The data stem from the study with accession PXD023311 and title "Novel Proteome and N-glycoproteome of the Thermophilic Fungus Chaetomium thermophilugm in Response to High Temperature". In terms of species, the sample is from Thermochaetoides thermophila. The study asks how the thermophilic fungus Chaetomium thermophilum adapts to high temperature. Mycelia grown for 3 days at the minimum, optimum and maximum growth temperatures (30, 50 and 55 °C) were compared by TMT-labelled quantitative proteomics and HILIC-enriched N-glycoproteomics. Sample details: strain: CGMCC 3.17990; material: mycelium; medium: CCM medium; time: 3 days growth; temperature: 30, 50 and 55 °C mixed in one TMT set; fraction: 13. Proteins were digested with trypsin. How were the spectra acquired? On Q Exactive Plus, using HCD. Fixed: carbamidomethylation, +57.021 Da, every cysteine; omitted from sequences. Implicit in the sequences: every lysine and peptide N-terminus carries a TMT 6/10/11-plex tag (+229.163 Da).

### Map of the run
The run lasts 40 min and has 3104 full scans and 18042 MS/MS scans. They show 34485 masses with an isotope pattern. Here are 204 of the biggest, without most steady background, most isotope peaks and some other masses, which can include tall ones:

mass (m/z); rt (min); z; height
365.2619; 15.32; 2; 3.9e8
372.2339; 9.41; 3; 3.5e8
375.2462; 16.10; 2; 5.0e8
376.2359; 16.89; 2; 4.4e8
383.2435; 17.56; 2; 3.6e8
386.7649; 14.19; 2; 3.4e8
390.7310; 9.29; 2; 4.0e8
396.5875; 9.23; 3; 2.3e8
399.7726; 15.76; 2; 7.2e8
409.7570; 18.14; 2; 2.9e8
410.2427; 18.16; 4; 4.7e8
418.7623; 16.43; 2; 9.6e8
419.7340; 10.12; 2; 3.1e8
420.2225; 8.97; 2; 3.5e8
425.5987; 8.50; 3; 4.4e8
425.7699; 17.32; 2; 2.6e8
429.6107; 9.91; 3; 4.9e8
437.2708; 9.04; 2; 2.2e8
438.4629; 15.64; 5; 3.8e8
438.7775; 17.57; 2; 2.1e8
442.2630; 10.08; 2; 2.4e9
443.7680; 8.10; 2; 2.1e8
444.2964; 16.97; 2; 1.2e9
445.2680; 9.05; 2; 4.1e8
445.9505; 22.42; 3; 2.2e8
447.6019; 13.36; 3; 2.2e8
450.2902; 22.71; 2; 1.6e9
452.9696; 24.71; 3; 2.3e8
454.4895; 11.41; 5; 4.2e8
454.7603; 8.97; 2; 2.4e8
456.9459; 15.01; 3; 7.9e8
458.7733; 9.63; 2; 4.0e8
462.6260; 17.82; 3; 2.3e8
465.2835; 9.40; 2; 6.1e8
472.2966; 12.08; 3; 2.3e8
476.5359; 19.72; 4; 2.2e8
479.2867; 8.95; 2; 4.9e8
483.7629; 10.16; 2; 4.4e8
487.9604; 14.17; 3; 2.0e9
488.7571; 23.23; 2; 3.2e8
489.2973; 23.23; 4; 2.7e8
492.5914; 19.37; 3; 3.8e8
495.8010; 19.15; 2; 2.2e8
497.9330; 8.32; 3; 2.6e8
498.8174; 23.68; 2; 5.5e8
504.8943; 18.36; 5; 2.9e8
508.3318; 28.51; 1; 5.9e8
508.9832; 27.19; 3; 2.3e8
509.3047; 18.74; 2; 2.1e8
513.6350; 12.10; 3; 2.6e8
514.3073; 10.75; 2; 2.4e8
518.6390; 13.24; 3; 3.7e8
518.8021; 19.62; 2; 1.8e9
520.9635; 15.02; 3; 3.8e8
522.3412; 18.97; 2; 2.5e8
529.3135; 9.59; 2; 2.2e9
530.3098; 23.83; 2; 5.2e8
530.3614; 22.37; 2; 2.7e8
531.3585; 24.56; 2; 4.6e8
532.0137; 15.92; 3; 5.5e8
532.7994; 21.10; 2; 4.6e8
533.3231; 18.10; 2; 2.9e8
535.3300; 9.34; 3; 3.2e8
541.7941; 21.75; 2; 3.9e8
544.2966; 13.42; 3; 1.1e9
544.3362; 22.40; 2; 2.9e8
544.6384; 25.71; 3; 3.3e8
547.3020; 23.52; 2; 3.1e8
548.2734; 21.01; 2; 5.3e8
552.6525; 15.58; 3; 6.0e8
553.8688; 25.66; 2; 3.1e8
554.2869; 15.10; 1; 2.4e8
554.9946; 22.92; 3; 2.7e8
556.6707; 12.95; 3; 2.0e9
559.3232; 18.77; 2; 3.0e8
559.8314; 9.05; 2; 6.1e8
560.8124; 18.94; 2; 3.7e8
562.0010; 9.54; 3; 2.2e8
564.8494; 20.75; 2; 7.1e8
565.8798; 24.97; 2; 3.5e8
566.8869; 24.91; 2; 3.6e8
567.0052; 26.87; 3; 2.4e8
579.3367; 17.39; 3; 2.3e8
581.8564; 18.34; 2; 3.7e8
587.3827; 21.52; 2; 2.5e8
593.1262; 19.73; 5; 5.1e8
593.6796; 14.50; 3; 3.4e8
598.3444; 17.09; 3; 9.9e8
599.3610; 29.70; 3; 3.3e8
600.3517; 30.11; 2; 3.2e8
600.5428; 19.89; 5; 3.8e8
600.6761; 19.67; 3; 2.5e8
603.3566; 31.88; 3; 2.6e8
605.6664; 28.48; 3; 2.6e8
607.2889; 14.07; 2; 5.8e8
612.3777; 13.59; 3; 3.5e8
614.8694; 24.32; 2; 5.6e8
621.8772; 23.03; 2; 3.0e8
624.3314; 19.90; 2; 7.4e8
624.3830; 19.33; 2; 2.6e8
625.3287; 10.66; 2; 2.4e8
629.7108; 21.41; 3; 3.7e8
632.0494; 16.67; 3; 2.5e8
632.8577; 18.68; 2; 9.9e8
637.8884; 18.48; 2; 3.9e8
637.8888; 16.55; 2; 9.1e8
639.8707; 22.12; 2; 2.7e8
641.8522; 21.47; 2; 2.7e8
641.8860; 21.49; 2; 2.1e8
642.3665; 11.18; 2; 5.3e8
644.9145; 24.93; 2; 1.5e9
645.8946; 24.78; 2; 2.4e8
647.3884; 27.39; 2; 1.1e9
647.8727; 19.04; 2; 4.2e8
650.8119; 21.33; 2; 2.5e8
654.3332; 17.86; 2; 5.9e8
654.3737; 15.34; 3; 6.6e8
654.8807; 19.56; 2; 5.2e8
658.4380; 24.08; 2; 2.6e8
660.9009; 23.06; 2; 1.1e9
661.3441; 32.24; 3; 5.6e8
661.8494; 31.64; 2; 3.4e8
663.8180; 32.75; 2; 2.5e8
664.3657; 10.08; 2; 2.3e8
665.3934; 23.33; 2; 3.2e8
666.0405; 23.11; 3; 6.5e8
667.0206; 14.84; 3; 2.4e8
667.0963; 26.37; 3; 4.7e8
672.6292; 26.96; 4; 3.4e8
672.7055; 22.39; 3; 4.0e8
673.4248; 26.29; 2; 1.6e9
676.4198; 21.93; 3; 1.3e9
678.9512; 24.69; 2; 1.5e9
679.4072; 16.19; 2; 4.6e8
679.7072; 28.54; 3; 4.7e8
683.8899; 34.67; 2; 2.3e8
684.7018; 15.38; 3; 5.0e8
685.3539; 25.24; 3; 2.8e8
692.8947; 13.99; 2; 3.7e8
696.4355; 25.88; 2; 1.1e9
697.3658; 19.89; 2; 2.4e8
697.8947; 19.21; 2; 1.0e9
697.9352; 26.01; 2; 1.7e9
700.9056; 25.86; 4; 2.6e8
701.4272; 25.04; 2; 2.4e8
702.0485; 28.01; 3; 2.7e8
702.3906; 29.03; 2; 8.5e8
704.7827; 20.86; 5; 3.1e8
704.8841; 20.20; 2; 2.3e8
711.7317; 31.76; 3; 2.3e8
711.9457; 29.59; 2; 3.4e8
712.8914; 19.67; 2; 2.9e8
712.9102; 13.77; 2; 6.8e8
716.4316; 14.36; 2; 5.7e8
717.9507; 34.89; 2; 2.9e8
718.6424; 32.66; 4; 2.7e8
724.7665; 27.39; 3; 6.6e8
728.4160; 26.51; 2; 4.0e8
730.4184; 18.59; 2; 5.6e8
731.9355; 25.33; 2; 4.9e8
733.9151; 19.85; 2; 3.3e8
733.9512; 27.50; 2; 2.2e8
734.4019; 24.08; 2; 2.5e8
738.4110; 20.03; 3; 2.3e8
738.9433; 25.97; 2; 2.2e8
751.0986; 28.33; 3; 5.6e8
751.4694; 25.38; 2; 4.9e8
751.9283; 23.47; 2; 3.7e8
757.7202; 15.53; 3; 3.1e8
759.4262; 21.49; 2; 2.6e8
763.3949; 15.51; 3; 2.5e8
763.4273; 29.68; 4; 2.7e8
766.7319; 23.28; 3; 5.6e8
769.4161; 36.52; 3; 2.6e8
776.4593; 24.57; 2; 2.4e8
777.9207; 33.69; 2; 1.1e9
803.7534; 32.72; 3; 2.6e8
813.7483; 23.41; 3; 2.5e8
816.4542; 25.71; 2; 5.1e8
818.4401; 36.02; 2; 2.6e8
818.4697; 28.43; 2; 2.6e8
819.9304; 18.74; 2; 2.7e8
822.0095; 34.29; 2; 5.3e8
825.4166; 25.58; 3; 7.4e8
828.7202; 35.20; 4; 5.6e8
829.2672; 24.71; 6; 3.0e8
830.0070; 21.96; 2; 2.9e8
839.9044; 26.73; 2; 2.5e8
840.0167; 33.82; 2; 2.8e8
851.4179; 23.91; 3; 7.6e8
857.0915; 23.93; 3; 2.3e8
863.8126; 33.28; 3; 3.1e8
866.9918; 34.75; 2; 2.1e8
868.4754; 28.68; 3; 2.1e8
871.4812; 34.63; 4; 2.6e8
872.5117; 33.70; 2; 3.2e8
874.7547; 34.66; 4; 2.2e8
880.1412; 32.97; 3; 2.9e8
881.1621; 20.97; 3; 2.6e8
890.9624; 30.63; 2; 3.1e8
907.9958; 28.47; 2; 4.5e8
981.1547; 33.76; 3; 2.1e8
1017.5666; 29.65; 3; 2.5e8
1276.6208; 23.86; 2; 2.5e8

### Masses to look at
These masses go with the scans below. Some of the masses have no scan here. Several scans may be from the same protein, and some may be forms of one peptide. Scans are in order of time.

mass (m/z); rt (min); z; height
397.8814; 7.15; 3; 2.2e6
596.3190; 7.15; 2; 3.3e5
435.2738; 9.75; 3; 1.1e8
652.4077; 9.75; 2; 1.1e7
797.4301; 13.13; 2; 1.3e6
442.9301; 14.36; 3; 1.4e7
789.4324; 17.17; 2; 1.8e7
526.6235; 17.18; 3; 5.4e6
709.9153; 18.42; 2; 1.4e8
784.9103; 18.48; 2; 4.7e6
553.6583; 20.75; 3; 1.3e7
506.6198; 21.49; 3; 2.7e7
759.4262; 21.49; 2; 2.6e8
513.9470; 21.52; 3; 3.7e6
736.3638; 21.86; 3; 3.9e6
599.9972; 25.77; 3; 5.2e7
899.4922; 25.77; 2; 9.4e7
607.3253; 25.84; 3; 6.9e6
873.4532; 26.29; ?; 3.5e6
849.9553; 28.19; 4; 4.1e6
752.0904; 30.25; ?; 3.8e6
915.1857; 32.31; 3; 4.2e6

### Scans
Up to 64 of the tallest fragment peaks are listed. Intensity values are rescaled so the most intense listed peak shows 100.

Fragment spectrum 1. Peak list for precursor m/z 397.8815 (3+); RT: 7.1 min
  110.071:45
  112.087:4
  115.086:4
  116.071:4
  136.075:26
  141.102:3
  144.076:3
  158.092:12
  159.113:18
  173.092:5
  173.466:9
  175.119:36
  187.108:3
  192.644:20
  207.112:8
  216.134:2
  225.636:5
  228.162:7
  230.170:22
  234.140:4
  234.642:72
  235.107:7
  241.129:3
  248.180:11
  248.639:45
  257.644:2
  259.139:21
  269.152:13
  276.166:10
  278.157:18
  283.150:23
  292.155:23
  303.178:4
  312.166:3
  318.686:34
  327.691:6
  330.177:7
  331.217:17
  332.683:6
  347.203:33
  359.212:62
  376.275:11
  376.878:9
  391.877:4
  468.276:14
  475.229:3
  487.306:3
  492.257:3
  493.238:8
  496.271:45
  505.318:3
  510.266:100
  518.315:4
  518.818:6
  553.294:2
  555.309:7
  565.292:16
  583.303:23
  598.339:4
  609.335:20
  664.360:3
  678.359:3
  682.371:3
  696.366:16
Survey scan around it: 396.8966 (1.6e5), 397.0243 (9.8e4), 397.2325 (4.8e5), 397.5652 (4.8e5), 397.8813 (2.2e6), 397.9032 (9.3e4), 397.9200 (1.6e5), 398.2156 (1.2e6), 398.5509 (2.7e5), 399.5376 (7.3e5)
Candidates: {"EHSVYATR": 0.99}
From: Aspartate aminotransferase (CTHT_0000600, G0RYU4, Chaetomium thermophilum)
Peak annotations: 175.12: y1; 276.17: y2; 347.20: y3; 510.27: y4; 609.34: y5; 696.37: y6; 359.21: b1; 496.27: b2; 248.64: b2(2+); 583.30: b3; 292.16: b3(2+); 682.37: b4; 158.09: y1-NH3; 259.14: y2-NH3; 330.18: y3-NH3; 492.26: y4-H2O; 493.24: y4-NH3; 678.36: y6-H2O; 565.29: b3-H2O; 283.15: b3-H2O(2+); 664.36: b4-H2O; 332.68: b4-H2O(2+); 331.22: a1; 468.28: a2; 555.31: a3; 391.88: precursor-H2O(3+); 159.11: internal-SV-CO; 173.09: internal-AT; 187.11: internal-SV; 207.11: internal-YA-CO; 235.11: internal-YA; 110.07: immonium H; 112.09: immonium R-NH3; 136.08: immonium Y; 230.17: whole tag

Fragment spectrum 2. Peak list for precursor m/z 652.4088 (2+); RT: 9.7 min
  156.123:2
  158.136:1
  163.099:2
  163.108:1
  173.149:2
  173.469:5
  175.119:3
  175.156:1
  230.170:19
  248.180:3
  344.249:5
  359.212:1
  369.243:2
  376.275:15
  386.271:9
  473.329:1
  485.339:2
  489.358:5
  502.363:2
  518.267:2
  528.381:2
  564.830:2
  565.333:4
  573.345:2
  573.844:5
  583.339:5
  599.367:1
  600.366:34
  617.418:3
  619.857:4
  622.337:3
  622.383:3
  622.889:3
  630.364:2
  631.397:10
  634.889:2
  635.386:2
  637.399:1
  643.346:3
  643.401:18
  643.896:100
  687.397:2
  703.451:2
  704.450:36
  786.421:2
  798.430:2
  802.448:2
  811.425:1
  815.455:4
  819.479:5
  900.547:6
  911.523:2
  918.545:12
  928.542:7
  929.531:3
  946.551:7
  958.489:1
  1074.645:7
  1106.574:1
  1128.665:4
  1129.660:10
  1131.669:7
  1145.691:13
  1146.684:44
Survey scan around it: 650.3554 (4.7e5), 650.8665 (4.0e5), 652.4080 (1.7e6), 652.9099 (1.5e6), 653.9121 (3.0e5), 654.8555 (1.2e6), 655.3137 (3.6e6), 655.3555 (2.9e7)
Candidates: {"RVDSQIK": 0.99}
From: Aspartate aminotransferase (CTHT_0000600, G0RYU4, Chaetomium thermophilum)
Peak annotations: 376.28: y1; 489.36: y2; 617.42: y3; 704.45: y4; 819.48: y5; 918.55: y6; 386.27: b1; 485.34: b2; 600.37: b3; 687.40: b4; 815.46: b5; 928.54: b6; 802.45: y5-NH3; 583.34: b3-NH3; 798.43: b5-NH3; 900.55: a6; 643.40: precursor-H2O(2+); 643.90: precursor-NH3(2+); 230.17: whole tag

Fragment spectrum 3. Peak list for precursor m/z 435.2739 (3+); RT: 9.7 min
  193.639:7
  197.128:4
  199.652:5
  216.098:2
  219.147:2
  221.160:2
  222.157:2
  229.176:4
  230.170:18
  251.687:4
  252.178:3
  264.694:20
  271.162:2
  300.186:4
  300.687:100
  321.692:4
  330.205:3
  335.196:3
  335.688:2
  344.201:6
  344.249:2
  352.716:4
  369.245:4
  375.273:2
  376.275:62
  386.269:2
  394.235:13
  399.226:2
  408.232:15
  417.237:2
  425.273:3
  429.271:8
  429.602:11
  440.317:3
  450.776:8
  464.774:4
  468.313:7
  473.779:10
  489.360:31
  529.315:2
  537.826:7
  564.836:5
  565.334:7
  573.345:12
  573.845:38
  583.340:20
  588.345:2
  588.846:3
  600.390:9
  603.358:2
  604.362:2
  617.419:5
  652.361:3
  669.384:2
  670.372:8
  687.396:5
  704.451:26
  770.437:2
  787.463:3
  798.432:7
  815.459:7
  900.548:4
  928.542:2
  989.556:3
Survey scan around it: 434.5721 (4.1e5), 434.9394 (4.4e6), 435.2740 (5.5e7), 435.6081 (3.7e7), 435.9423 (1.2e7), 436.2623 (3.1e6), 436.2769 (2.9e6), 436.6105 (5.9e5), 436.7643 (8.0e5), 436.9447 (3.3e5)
Same neutral mass as scan 2, at another charge and at about the same time. Recurring here: that scan's b1, b4, b5, b6, y1, y2, y3 and y4.
Candidates: {"RVDSQIK": 0.99}
From: Aspartate aminotransferase (CTHT_0000600, G0RYU4, Chaetomium thermophilum)
Peak annotations: 376.28: y1; 489.36: y2; 617.42: y3; 704.45: y4; 386.27: b1; 193.64: b1(2+); 300.69: b3(2+); 687.40: b4; 344.20: b4(2+); 815.46: b5; 408.23: b5(2+); 928.54: b6; 464.77: b6(2+); 600.39: y3-NH3; 450.78: y6-H2O(2+); 468.31: b2-NH3; 583.34: b3-NH3; 669.38: b4-H2O; 670.37: b4-NH3; 335.20: b4-H2O(2+); 335.69: b4-NH3(2+); 798.43: b5-NH3; 399.23: b5-H2O(2+); 787.46: a5; 900.55: a6; 429.27: precursor-H2O(3+); 429.60: precursor-NH3(3+); 216.10: internal-SQ; 230.17: whole tag

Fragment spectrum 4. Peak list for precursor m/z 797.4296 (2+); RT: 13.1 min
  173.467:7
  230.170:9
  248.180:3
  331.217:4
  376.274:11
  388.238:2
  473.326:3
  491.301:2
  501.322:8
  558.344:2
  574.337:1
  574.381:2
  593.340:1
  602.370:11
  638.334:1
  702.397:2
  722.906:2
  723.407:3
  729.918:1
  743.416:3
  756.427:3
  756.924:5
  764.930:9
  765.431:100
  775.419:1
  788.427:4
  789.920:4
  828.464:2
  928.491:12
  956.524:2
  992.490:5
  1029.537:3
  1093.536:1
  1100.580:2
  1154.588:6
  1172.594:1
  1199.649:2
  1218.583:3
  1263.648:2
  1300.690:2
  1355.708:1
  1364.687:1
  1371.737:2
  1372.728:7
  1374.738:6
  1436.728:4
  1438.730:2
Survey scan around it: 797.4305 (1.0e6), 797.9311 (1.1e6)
Candidates: {"TGLTPEQM[Oxidation]DK": 0.99}
From: Aspartate aminotransferase (CTHT_0000600, G0RYU4, Chaetomium thermophilum)
Peak annotations: 376.27: y1; 491.30: y2; 638.33: y3; 992.49: y6; 1093.54: y7; 1263.65: y9; 331.22: b1; 388.24: b2; 501.32: b3; 602.37: b4; 828.46: b6; 956.52: b7; 1218.58: b9; 574.34: y3-CH4SO; 702.40: y4-CH4SO; 928.49: y6-CH4SO; 1029.54: y7-CH4SO; 1199.65: y9-CH4SO; 1154.59: b9-CH4SO; 473.33: a3; 765.43: precursor-CH4SO(2+); 788.43: precursor-H2O(2+); 230.17: whole tag

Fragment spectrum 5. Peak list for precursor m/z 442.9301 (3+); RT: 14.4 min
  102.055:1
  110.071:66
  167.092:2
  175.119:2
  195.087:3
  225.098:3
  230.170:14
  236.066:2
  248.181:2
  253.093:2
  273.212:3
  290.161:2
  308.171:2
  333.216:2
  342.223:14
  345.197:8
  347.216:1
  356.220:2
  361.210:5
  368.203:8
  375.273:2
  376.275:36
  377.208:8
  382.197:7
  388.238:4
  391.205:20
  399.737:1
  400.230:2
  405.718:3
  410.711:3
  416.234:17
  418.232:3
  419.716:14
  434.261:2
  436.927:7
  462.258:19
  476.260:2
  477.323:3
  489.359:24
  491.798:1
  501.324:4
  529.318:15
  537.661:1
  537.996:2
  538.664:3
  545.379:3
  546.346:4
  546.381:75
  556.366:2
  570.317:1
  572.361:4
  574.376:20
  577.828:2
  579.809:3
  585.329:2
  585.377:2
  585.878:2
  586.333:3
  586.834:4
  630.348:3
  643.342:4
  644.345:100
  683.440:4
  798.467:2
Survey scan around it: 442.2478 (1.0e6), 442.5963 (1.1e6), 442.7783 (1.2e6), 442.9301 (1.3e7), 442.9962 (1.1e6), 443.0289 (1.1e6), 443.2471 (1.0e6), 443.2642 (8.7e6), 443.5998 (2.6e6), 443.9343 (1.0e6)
Candidates: {"DALN[Deamidated]HGLK": 0.99}
From: Aconitate hydratase, mitochondrial (CTHT_0048840, G0SB45, Chaetomium thermophilum)
Peak annotations: 376.28: y1; 489.36: y2; 546.38: y3; 683.44: y4; 342.22: y4(2+); 798.47: y5; 399.74: y5(2+); 491.80: y7(2+); 345.20: b1; 416.23: b2; 529.32: b3; 644.35: b4; 391.21: b5(2+); 419.72: b6(2+); 476.26: b7(2+); 382.20: b5-H2O(2+); 410.71: b6-H2O(2+); 388.24: a2; 501.32: a3; 436.93: precursor-H2O(3+); 167.09: internal-HG-CO; 195.09: internal-HG; 225.10: internal-N[Deamidated]H-CO; 253.09: internal-N[Deamidated]H; 308.17: internal-HGL; 110.07: immonium H; 230.17: whole tag

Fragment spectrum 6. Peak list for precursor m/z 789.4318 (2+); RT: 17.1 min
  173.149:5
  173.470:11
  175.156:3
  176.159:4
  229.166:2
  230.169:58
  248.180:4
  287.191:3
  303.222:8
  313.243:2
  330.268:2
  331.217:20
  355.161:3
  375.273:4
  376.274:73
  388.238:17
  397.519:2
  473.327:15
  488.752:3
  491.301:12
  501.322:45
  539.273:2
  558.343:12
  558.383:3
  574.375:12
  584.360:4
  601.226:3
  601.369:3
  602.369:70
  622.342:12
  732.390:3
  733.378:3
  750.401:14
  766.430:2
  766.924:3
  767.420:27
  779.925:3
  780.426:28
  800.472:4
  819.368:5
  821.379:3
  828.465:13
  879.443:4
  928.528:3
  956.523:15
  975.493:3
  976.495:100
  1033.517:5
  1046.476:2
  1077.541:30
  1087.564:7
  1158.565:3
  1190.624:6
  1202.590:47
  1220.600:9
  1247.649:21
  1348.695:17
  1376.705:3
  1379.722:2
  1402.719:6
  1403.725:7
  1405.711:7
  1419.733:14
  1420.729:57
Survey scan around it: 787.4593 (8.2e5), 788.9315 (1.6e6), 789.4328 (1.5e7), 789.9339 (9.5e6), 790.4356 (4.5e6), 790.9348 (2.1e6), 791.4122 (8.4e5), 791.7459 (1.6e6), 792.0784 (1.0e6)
Relative to scan 4, the neutral mass is about 16.00 Da lighter. Shared peaks include that scan's b1, b2, b3, b4, b6, b7, y1 and y2. Shifted by that mass: scan 4's b9 to 1202.59, y3 to 622.34, y6 to 976.50, y7 to 1077.54, y9 to 1247.65.
Candidates: {"TGLTPEQMDK": 0.99}
From: Aspartate aminotransferase (CTHT_0000600, G0RYU4, Chaetomium thermophilum)
Peak annotations: 376.27: y1; 491.30: y2; 622.34: y3; 750.40: y4; 879.44: y5; 976.50: y6; 488.75: y6(2+); 1077.54: y7; 539.27: y7(2+); 1190.62: y8; 1247.65: y9; 331.22: b1; 388.24: b2; 501.32: b3; 602.37: b4; 828.47: b6; 956.52: b7; 1087.56: b8; 1202.59: b9; 732.39: y4-H2O; 733.38: y4-NH3; 584.36: b4-H2O; 303.22: a1; 473.33: a3; 574.38: a4; 800.47: a6; 928.53: a7; 780.43: precursor-H2O(2+); 355.16: internal-PEQ; 601.23: internal-PEQMD; 230.17: whole tag

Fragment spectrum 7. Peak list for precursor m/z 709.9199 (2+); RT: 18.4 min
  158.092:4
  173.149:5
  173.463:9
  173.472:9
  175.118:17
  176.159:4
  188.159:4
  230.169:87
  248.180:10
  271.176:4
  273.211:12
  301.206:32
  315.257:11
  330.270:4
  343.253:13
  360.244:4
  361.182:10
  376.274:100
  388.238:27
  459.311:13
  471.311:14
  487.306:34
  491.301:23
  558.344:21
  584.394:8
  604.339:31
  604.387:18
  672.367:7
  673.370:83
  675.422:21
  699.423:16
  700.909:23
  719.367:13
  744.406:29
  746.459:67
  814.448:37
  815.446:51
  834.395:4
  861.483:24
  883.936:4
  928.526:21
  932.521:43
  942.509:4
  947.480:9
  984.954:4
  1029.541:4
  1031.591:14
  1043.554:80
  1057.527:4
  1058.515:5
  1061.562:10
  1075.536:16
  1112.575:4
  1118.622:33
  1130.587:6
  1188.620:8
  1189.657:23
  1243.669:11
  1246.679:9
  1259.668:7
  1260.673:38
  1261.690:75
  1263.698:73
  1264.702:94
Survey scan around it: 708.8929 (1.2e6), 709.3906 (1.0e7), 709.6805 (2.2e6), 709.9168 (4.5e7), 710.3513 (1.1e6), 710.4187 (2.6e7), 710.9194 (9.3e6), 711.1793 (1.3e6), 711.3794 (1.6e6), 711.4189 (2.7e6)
Candidates: {"ASVADAALDK": 0.90}
From: Aconitate hydratase, mitochondrial (CTHT_0048840, G0SB45, Chaetomium thermophilum)
Peak annotations: 376.27: y1; 491.30: y2; 604.39: y3; 675.42: y4; 746.46: y5; 861.48: y6; 932.52: y7; 1031.59: y8; 1118.62: y9; 301.21: b1; 388.24: b2; 487.31: b3; 558.34: b4; 673.37: b5; 744.41: b6; 815.45: b7; 928.53: b8; 1043.55: b9; 273.21: a1; 360.24: a2; 459.31: a3; 700.91: precursor-H2O(2+); 230.17: whole tag

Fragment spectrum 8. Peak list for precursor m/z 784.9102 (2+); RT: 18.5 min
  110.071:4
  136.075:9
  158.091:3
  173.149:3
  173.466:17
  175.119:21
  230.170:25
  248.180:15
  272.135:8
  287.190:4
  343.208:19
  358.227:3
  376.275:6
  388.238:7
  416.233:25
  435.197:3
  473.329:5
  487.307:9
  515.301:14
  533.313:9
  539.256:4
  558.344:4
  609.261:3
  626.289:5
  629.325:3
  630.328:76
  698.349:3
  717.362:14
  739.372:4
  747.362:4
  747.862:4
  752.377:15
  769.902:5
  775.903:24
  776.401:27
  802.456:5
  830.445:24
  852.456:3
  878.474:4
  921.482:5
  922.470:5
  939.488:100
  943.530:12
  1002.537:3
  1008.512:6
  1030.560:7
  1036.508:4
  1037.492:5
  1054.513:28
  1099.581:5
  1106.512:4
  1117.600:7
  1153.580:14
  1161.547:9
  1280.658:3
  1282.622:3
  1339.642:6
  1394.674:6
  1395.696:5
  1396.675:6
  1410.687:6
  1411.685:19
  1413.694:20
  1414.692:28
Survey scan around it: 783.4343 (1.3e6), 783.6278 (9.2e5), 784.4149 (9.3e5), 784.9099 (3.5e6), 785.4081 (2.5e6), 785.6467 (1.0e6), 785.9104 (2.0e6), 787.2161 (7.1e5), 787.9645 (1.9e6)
Candidates: {"GEVN[Deamidated]SIISSYNR": 0.99}
From: Aconitate hydratase, mitochondrial (CTHT_0048840, G0SB45, Chaetomium thermophilum)
Peak annotations: 175.12: y1; 539.26: y4; 626.29: y5; 739.37: y6; 852.46: y7; 939.49: y8; 1054.51: y9; 1153.58: y10; 1282.62: y11; 287.19: b1; 416.23: b2; 515.30: b3; 630.33: b4; 717.36: b5; 830.45: b6; 943.53: b7; 1030.56: b8; 1117.60: b9; 1280.66: b10; 158.09: y1-NH3; 272.14: y2-NH3; 435.20: y3-NH3; 609.26: y5-NH3; 921.48: y8-H2O; 922.47: y8-NH3; 1036.51: y9-H2O; 1037.49: y9-NH3; 1099.58: b9-H2O; 388.24: a2; 487.31: a3; 775.90: precursor-H2O(2+); 776.40: precursor-NH3(2+); 136.08: immonium Y; 230.17: whole tag

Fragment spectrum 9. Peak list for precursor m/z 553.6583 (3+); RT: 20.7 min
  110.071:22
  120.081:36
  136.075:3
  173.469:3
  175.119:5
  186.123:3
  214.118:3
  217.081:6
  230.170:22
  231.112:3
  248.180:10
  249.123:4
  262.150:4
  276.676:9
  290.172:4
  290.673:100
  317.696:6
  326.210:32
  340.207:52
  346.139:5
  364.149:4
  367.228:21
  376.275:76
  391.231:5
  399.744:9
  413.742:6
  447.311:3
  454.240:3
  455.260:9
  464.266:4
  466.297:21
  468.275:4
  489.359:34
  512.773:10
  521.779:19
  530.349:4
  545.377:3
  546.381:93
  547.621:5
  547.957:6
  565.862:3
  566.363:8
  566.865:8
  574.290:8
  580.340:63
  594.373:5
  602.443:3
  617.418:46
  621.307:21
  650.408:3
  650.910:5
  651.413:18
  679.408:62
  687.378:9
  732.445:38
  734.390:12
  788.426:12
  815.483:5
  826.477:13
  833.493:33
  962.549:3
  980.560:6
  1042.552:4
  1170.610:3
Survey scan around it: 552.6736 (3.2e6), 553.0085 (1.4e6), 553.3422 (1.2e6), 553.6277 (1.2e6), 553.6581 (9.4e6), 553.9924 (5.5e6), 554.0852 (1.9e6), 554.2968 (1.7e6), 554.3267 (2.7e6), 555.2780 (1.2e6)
Candidates: {"HVNVFTDAGLK": 0.99}
From: Aspartate aminotransferase (CTHT_0000600, G0RYU4, Chaetomium thermophilum)
Peak annotations: 376.28: y1; 489.36: y2; 546.38: y3; 617.42: y4; 732.45: y5; 833.49: y6; 980.56: y7; 367.23: b1; 466.30: b2; 580.34: b3; 290.67: b3(2+); 679.41: b4; 340.21: b4(2+); 826.48: b5; 413.74: b5(2+); 464.27: b6(2+); 1042.55: b7; 521.78: b7(2+); 1170.61: b9; 815.48: y6-H2O; 962.55: y7-H2O; 455.26: b6-H2O(2+); 512.77: b7-H2O(2+); 651.41: a4; 186.12: internal-VN-CO; 214.12: internal-VN; 217.08: internal-TD; 231.11: internal-FT-H2O; 249.12: internal-FT; 346.14: internal-FTD-H2O; 364.15: internal-FTD; 110.07: immonium H; 120.08: immonium F; 230.17: whole tag

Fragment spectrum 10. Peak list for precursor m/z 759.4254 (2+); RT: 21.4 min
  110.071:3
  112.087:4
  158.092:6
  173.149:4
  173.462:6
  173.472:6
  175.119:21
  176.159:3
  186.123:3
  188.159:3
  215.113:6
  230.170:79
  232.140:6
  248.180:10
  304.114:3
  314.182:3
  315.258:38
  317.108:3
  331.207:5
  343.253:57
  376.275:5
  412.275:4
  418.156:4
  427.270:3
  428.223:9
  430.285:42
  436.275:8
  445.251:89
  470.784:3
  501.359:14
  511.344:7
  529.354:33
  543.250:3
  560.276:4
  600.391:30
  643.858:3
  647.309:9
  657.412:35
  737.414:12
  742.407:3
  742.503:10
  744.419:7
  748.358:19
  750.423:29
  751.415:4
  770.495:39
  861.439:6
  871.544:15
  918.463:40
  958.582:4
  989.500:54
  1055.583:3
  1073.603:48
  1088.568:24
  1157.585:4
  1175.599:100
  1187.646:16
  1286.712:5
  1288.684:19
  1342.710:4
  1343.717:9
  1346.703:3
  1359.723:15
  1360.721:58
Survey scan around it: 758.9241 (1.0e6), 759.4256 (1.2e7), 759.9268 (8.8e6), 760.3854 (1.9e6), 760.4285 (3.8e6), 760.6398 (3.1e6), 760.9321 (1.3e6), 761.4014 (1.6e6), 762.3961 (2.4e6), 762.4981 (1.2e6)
Candidates: {"ISVAGITSDNVGR": 0.99}
From: Aspartate aminotransferase (CTHT_0000600, G0RYU4, Chaetomium thermophilum)
Peak annotations: 175.12: y1; 232.14: y2; 331.21: y3; 445.25: y4; 560.28: y5; 647.31: y6; 748.36: y7; 861.44: y8; 918.46: y9; 989.50: y10; 1088.57: y11; 1175.60: y12; 343.25: b1; 430.29: b2; 529.35: b3; 600.39: b4; 657.41: b5; 770.50: b6; 871.54: b7; 958.58: b8; 1073.60: b9; 1187.65: b10; 1286.71: b11; 158.09: y1-NH3; 215.11: y2-NH3; 314.18: y3-NH3; 428.22: y4-NH3; 543.25: y5-NH3; 1157.59: y12-H2O; 412.28: b2-H2O; 511.34: b3-H2O; 1055.58: b9-H2O; 315.26: a1; 501.36: a3; 742.50: a6; 750.42: precursor-H2O(2+); 304.11: internal-TSD; 317.11: internal-SDN; 418.16: internal-TSDN; 112.09: immonium R-NH3; 230.17: whole tag

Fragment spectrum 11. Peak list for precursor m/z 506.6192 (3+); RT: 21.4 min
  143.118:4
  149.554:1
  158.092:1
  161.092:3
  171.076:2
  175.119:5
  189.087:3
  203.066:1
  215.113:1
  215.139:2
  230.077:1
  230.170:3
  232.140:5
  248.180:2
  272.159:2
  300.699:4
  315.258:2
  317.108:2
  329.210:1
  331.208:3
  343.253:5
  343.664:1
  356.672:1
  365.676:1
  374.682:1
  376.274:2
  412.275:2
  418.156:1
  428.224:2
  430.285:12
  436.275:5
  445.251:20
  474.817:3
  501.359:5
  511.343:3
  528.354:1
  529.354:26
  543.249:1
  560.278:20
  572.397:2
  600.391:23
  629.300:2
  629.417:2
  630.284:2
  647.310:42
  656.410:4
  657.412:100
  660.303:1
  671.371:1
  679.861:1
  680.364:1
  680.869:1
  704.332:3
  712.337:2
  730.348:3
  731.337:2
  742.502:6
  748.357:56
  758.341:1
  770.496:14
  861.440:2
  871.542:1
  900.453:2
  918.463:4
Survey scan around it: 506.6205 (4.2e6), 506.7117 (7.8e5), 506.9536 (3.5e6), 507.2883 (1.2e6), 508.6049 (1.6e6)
The same neutral mass as scan 10, at another charge and at about the same time. Recurring here: scan 10's y2, y3, y4, y5, y6, y7, y8 and y9.
Candidates: {"ISVAGITSDNVGR": 0.99}
From: Aspartate aminotransferase (CTHT_0000600, G0RYU4, Chaetomium thermophilum)
Peak annotations: 175.12: y1; 232.14: y2; 331.21: y3; 445.25: y4; 560.28: y5; 647.31: y6; 748.36: y7; 374.68: y7(2+); 861.44: y8; 918.46: y9; 343.25: b1; 430.29: b2; 529.35: b3; 600.39: b4; 657.41: b5; 770.50: b6; 871.54: b7; 158.09: y1-NH3; 215.11: y2-NH3; 428.22: y4-NH3; 543.25: y5-NH3; 629.30: y6-H2O; 630.28: y6-NH3; 730.35: y7-H2O; 731.34: y7-NH3; 365.68: y7-H2O(2+); 900.45: y9-H2O; 412.28: b2-H2O; 511.34: b3-H2O; 315.26: a1; 501.36: a3; 572.40: a4; 629.42: a5; 742.50: a6; 161.09: internal-TS-CO; 171.08: internal-TS-H2O; 189.09: internal-TS; 203.07: internal-SD; 215.14: internal-IT; 230.08: internal-DN; 272.16: internal-GIT; 317.11: internal-SDN; 418.16: internal-TSDN; 230.17: whole tag

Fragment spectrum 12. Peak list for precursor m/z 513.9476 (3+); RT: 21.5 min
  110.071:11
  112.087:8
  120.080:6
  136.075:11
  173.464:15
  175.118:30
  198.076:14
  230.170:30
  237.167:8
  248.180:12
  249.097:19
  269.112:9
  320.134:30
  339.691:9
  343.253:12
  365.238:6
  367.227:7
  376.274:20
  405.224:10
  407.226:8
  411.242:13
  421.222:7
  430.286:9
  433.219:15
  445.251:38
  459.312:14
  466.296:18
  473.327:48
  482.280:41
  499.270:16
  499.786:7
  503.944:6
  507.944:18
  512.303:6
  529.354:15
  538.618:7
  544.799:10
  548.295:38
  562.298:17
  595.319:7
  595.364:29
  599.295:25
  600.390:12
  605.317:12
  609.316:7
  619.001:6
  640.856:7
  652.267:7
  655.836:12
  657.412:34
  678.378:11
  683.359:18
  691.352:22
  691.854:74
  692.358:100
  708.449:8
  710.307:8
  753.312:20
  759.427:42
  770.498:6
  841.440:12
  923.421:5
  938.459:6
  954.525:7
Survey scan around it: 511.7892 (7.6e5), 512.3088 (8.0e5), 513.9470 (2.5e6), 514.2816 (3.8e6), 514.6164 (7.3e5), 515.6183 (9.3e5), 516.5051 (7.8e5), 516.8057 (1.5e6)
Against scan 10, the neutral mass is about 21.98 Da heavier. Shared peaks include that scan's b1, b2, b3, b4, b5, b6, y1 and y4.
Candidates: {"ISVAGITSDNVGR, carrying a sodium ion in place of a proton (+21.982 Da) at an undetermined site": 0.90}
From: Aspartate aminotransferase (CTHT_0000600, G0RYU4, Chaetomium thermophilum)
Peak annotations: 175.12: y1; 445.25: y4; 599.30: y12(2+); 343.25: b1; 430.29: b2; 529.35: b3; 600.39: b4; 657.41: b5; 770.50: b6; 652.27: y6-NH3; 753.31: y7-NH3; 923.42: y9-NH3; 507.94: precursor-H2O(3+); 112.09: immonium R-NH3; 230.17: whole tag

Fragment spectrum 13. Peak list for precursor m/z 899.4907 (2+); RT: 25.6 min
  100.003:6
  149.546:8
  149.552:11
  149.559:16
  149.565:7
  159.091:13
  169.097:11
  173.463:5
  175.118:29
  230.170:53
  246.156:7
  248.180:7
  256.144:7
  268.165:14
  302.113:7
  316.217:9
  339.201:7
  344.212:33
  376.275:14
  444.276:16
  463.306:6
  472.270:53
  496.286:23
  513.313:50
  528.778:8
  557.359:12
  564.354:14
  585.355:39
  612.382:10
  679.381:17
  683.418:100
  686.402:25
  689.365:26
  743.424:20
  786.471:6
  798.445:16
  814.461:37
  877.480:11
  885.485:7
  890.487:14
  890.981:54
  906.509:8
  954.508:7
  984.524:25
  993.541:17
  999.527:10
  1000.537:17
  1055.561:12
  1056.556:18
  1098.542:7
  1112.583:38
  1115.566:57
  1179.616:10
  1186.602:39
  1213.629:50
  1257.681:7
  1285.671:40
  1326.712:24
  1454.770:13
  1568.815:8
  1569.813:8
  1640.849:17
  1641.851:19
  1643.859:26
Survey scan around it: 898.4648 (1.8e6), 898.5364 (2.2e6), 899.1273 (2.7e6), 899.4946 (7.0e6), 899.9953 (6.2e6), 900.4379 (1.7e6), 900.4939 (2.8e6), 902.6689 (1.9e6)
Candidates: {"NQLTGAWDAVPAVAR": 0.99}
From: Aconitate hydratase, mitochondrial (CTHT_0048840, G0SB45, Chaetomium thermophilum)
Peak annotations: 175.12: y1; 246.16: y2; 513.31: y5; 612.38: y6; 683.42: y7; 798.45: y8; 984.52: y9; 1055.56: y10; 1112.58: y11; 1213.63: y12; 1326.71: y13; 1454.77: y14; 344.21: b1; 472.27: b2; 585.36: b3; 686.40: b4; 743.42: b5; 814.46: b6; 1000.54: b7; 1115.57: b8; 1186.60: b9; 1285.67: b10; 496.29: y5-NH3; 1098.54: b8-NH3; 316.22: a1; 444.28: a2; 557.36: a3; 1257.68: a10; 890.49: precursor-H2O(2+); 890.98: precursor-NH3(2+); 169.10: internal-PA; 268.17: internal-AVP; 302.11: internal-WD; 339.20: internal-AVPA; 159.09: immonium W; 230.17: whole tag

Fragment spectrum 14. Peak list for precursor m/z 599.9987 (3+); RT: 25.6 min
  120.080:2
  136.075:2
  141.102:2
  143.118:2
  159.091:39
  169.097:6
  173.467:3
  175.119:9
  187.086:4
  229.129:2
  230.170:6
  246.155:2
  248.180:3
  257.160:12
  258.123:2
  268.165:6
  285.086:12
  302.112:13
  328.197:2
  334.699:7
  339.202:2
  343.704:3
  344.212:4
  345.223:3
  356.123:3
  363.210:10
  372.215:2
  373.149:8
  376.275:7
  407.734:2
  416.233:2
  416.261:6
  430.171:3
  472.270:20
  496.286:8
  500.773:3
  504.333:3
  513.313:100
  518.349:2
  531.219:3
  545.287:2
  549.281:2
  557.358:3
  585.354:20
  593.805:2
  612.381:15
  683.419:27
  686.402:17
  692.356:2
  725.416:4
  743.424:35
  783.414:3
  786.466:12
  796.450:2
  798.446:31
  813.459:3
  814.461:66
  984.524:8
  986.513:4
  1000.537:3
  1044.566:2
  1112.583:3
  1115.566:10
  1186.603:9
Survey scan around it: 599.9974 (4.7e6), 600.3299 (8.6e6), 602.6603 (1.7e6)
Same neutral mass as scan 13, at another charge and at about the same time. Recurring here: scan 13's y1, y2, y5, y6, y7, y8, y9 and y11.
Candidates: {"NQLTGAWDAVPAVAR": 0.99}
From: Aconitate hydratase, mitochondrial (CTHT_0048840, G0SB45, Chaetomium thermophilum)
Peak annotations: 175.12: y1; 246.16: y2; 345.22: y3; 416.26: y4; 513.31: y5; 257.16: y5(2+); 612.38: y6; 683.42: y7; 798.45: y8; 984.52: y9; 1112.58: y11; 344.21: b1; 472.27: b2; 585.35: b3; 686.40: b4; 743.42: b5; 814.46: b6; 1000.54: b7; 1115.57: b8; 1186.60: b9; 229.13: y2-NH3; 328.20: y3-NH3; 496.29: y5-NH3; 725.42: b5-H2O; 796.45: b6-H2O; 557.36: a3; 786.47: a6; 141.10: internal-PA-CO; 169.10: internal-PA; 258.12: internal-AW; 268.17: internal-AVP; 302.11: internal-WD; 339.20: internal-AVPA; 373.15: internal-AWD; 430.17: internal-GAWD; 159.09: immonium W; 230.17: whole tag

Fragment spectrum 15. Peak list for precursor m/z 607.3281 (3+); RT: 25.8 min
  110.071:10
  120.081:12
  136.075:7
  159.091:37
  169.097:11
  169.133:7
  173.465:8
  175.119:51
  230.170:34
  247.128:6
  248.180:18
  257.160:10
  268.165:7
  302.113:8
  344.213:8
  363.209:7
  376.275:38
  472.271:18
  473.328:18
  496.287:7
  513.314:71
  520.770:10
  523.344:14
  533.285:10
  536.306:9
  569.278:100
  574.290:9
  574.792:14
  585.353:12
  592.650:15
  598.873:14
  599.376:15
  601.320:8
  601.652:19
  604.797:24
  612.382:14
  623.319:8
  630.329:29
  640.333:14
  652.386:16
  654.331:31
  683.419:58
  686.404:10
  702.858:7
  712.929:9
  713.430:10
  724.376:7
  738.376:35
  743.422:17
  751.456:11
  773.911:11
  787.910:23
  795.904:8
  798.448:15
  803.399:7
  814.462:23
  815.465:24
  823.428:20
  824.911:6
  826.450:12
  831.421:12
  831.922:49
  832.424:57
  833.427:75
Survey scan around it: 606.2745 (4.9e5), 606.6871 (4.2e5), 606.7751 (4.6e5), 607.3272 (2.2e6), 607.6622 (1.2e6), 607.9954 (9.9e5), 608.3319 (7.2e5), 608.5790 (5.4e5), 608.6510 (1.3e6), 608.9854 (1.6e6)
Relative to scan 14, this peptide measures about 21.99 Da heavier. Recurring here: scan 14's b4, b5, b6, y1, y5, y5(2+), y6 and y7.
Candidates: {"NQLTGAWDAVPAVAR with a sodium ion in place of a proton (+21.982 Da); the site is not settled": 0.90}
From: Aconitate hydratase, mitochondrial (CTHT_0048840, G0SB45, Chaetomium thermophilum)
Peak annotations: 175.12: y1; 513.31: y5; 257.16: y5(2+); 612.38: y6; 683.42: y7; 344.21: b1; 472.27: b2; 585.35: b3; 686.40: b4; 743.42: b5; 814.46: b6; 496.29: y5-NH3; 803.40: y8-NH3; 601.32: precursor-H2O(3+); 601.65: precursor-NH3(3+); 268.17: internal-AVP; 159.09: immonium W; 230.17: whole tag; 815.47: b6 M+1

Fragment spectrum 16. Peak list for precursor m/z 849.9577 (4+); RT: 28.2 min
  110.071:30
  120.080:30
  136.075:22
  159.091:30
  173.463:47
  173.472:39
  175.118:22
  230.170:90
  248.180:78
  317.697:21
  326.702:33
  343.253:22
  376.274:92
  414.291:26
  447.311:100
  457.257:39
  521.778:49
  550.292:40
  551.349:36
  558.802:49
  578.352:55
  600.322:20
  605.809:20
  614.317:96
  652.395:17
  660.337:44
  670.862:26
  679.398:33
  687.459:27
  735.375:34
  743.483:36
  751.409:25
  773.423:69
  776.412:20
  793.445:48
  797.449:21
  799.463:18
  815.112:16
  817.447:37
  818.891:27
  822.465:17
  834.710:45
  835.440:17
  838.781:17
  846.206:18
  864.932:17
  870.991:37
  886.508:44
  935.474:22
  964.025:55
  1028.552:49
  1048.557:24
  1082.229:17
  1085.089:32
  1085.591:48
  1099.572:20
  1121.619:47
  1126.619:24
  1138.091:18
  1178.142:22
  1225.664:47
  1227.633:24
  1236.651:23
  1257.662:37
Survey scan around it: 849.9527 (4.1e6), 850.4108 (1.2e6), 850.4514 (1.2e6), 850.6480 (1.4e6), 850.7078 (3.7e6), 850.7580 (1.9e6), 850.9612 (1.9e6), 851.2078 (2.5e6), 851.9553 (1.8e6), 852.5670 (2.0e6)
Candidates: {"LAHTFNEGQIEWFKN[Deamidated]GSALNTMAK at M+1": 0.90}
From: Aconitate hydratase, mitochondrial (CTHT_0048840, G0SB45, Chaetomium thermophilum)
Peak annotations: 376.27: y1; 447.31: y2; 578.35: y3; 679.40: y4; 793.45: y5; 1121.62: y9; 1236.65: y10; 797.45: y11(2+); 870.99: y12(2+); 964.03: y13(2+); 1028.55: y14(2+); 1085.09: y15(2+); 343.25: b1; 414.29: b2; 551.35: b3; 652.40: b4; 326.70: b4(2+); 799.46: b5; 457.26: b6(2+); 521.78: b7(2+); 1099.57: b8; 550.29: b8(2+); 1227.63: b9; 614.32: b9(2+); 670.86: b10(2+); 735.38: b11(2+); 1138.09: b15(2+); 776.41: y5-NH3; 317.70: b4-H2O(2+); 605.81: b9-NH3(2+); 110.07: immonium H; 120.08: immonium F; 159.09: immonium W; 230.17: whole tag; 1085.59: y15(2+) M+1

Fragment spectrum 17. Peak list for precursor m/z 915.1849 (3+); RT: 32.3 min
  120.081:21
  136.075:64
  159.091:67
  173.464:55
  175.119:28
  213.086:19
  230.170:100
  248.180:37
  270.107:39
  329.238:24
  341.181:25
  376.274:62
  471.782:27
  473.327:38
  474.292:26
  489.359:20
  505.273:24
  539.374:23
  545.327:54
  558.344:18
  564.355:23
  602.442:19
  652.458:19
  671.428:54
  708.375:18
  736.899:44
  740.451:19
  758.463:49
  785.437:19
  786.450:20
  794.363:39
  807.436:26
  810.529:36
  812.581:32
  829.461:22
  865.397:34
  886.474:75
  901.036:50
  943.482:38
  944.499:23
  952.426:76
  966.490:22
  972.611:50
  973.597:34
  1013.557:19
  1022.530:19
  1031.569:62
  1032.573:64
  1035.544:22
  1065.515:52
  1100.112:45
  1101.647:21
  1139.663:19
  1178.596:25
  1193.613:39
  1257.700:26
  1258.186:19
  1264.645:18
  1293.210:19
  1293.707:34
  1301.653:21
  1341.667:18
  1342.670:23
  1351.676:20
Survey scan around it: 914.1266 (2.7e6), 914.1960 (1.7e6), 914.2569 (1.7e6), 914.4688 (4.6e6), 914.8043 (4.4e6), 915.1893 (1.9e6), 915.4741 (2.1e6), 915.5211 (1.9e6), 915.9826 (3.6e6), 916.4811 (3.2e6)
Candidates: {"PFAPWDGKDAIDCPILIK": 0.99}
From: Aconitate hydratase, mitochondrial (CTHT_0048840, G0SB45, Chaetomium thermophilum)
Peak annotations: 376.27: y1; 489.36: y2; 602.44: y3; 812.58: y5; 972.61: y6; 901.04: y12(2+); 1100.11: y15(2+); 474.29: b2; 545.33: b3; 943.48: b6; 736.90: b9(2+); 886.47: b12(2+); 966.49: b13(2+); 120.08: immonium F; 159.09: immonium W; 230.17: whole tag

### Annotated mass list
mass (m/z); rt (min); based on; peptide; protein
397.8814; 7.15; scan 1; EHSVYATR; Aspartate aminotransferase (G0RYU4)
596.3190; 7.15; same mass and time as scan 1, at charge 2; EHSVYATR; Aspartate aminotransferase (G0RYU4)
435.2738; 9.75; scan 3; RVDSQIK; Aspartate aminotransferase (G0RYU4)
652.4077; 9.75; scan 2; RVDSQIK; Aspartate aminotransferase (G0RYU4)
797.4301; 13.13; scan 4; TGLTPEQM[Oxidation]DK; Aspartate aminotransferase (G0RYU4)
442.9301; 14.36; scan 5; DALN[Deamidated]HGLK; Aconitate hydratase, mitochondrial (G0SB45)
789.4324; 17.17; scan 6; TGLTPEQMDK; Aspartate aminotransferase (G0RYU4)
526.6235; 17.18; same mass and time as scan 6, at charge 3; TGLTPEQMDK; Aspartate aminotransferase (G0RYU4)
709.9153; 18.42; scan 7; ASVADAALDK; Aconitate hydratase, mitochondrial (G0SB45)
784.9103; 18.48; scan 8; GEVN[Deamidated]SIISSYNR; Aconitate hydratase, mitochondrial (G0SB45)
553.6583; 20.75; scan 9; HVNVFTDAGLK; Aspartate aminotransferase (G0RYU4)
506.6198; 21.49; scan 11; ISVAGITSDNVGR; Aspartate aminotransferase (G0RYU4)
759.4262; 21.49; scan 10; ISVAGITSDNVGR; Aspartate aminotransferase (G0RYU4)
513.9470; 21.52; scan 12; ISVAGITSDNVGR plus a sodium ion in place of a proton (+21.982 Da), site not determined; Aspartate aminotransferase (G0RYU4)
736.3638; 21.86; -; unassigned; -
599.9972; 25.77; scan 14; NQLTGAWDAVPAVAR; Aconitate hydratase, mitochondrial (G0SB45)
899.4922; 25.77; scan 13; NQLTGAWDAVPAVAR; Aconitate hydratase, mitochondrial (G0SB45)
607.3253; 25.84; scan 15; NQLTGAWDAVPAVAR + a sodium ion in place of a proton (+21.982 Da) (site open); Aconitate hydratase, mitochondrial (G0SB45)
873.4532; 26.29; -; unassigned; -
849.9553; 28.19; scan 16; LAHTFNEGQIEWFKN[Deamidated]GSALNTMAK at M+1; Aconitate hydratase, mitochondrial (G0SB45)
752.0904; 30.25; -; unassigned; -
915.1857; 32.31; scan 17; PFAPWDGKDAIDCPILIK; Aconitate hydratase, mitochondrial (G0SB45)

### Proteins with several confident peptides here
- Scans 1, 2, 3, 4, 6, 9, 10, 11 and 12: 5 peptides of Aspartate aminotransferase (CTHT_0000600, G0RYU4, Chaetomium thermophilum). These scans cover residues 156-166, 294-300, 375-384, 388-395 and 399-411 of its 421 residues.
- Scans 5, 7, 8, 13, 14, 15, 16 and 17: 6 peptides of Aconitate hydratase, mitochondrial (CTHT_0048840, G0SB45, Chaetomium thermophilum). These scans cover residues 27-36, 386-393, 447-458, 554-571, 618-632 and 737-760 of its 764 residues.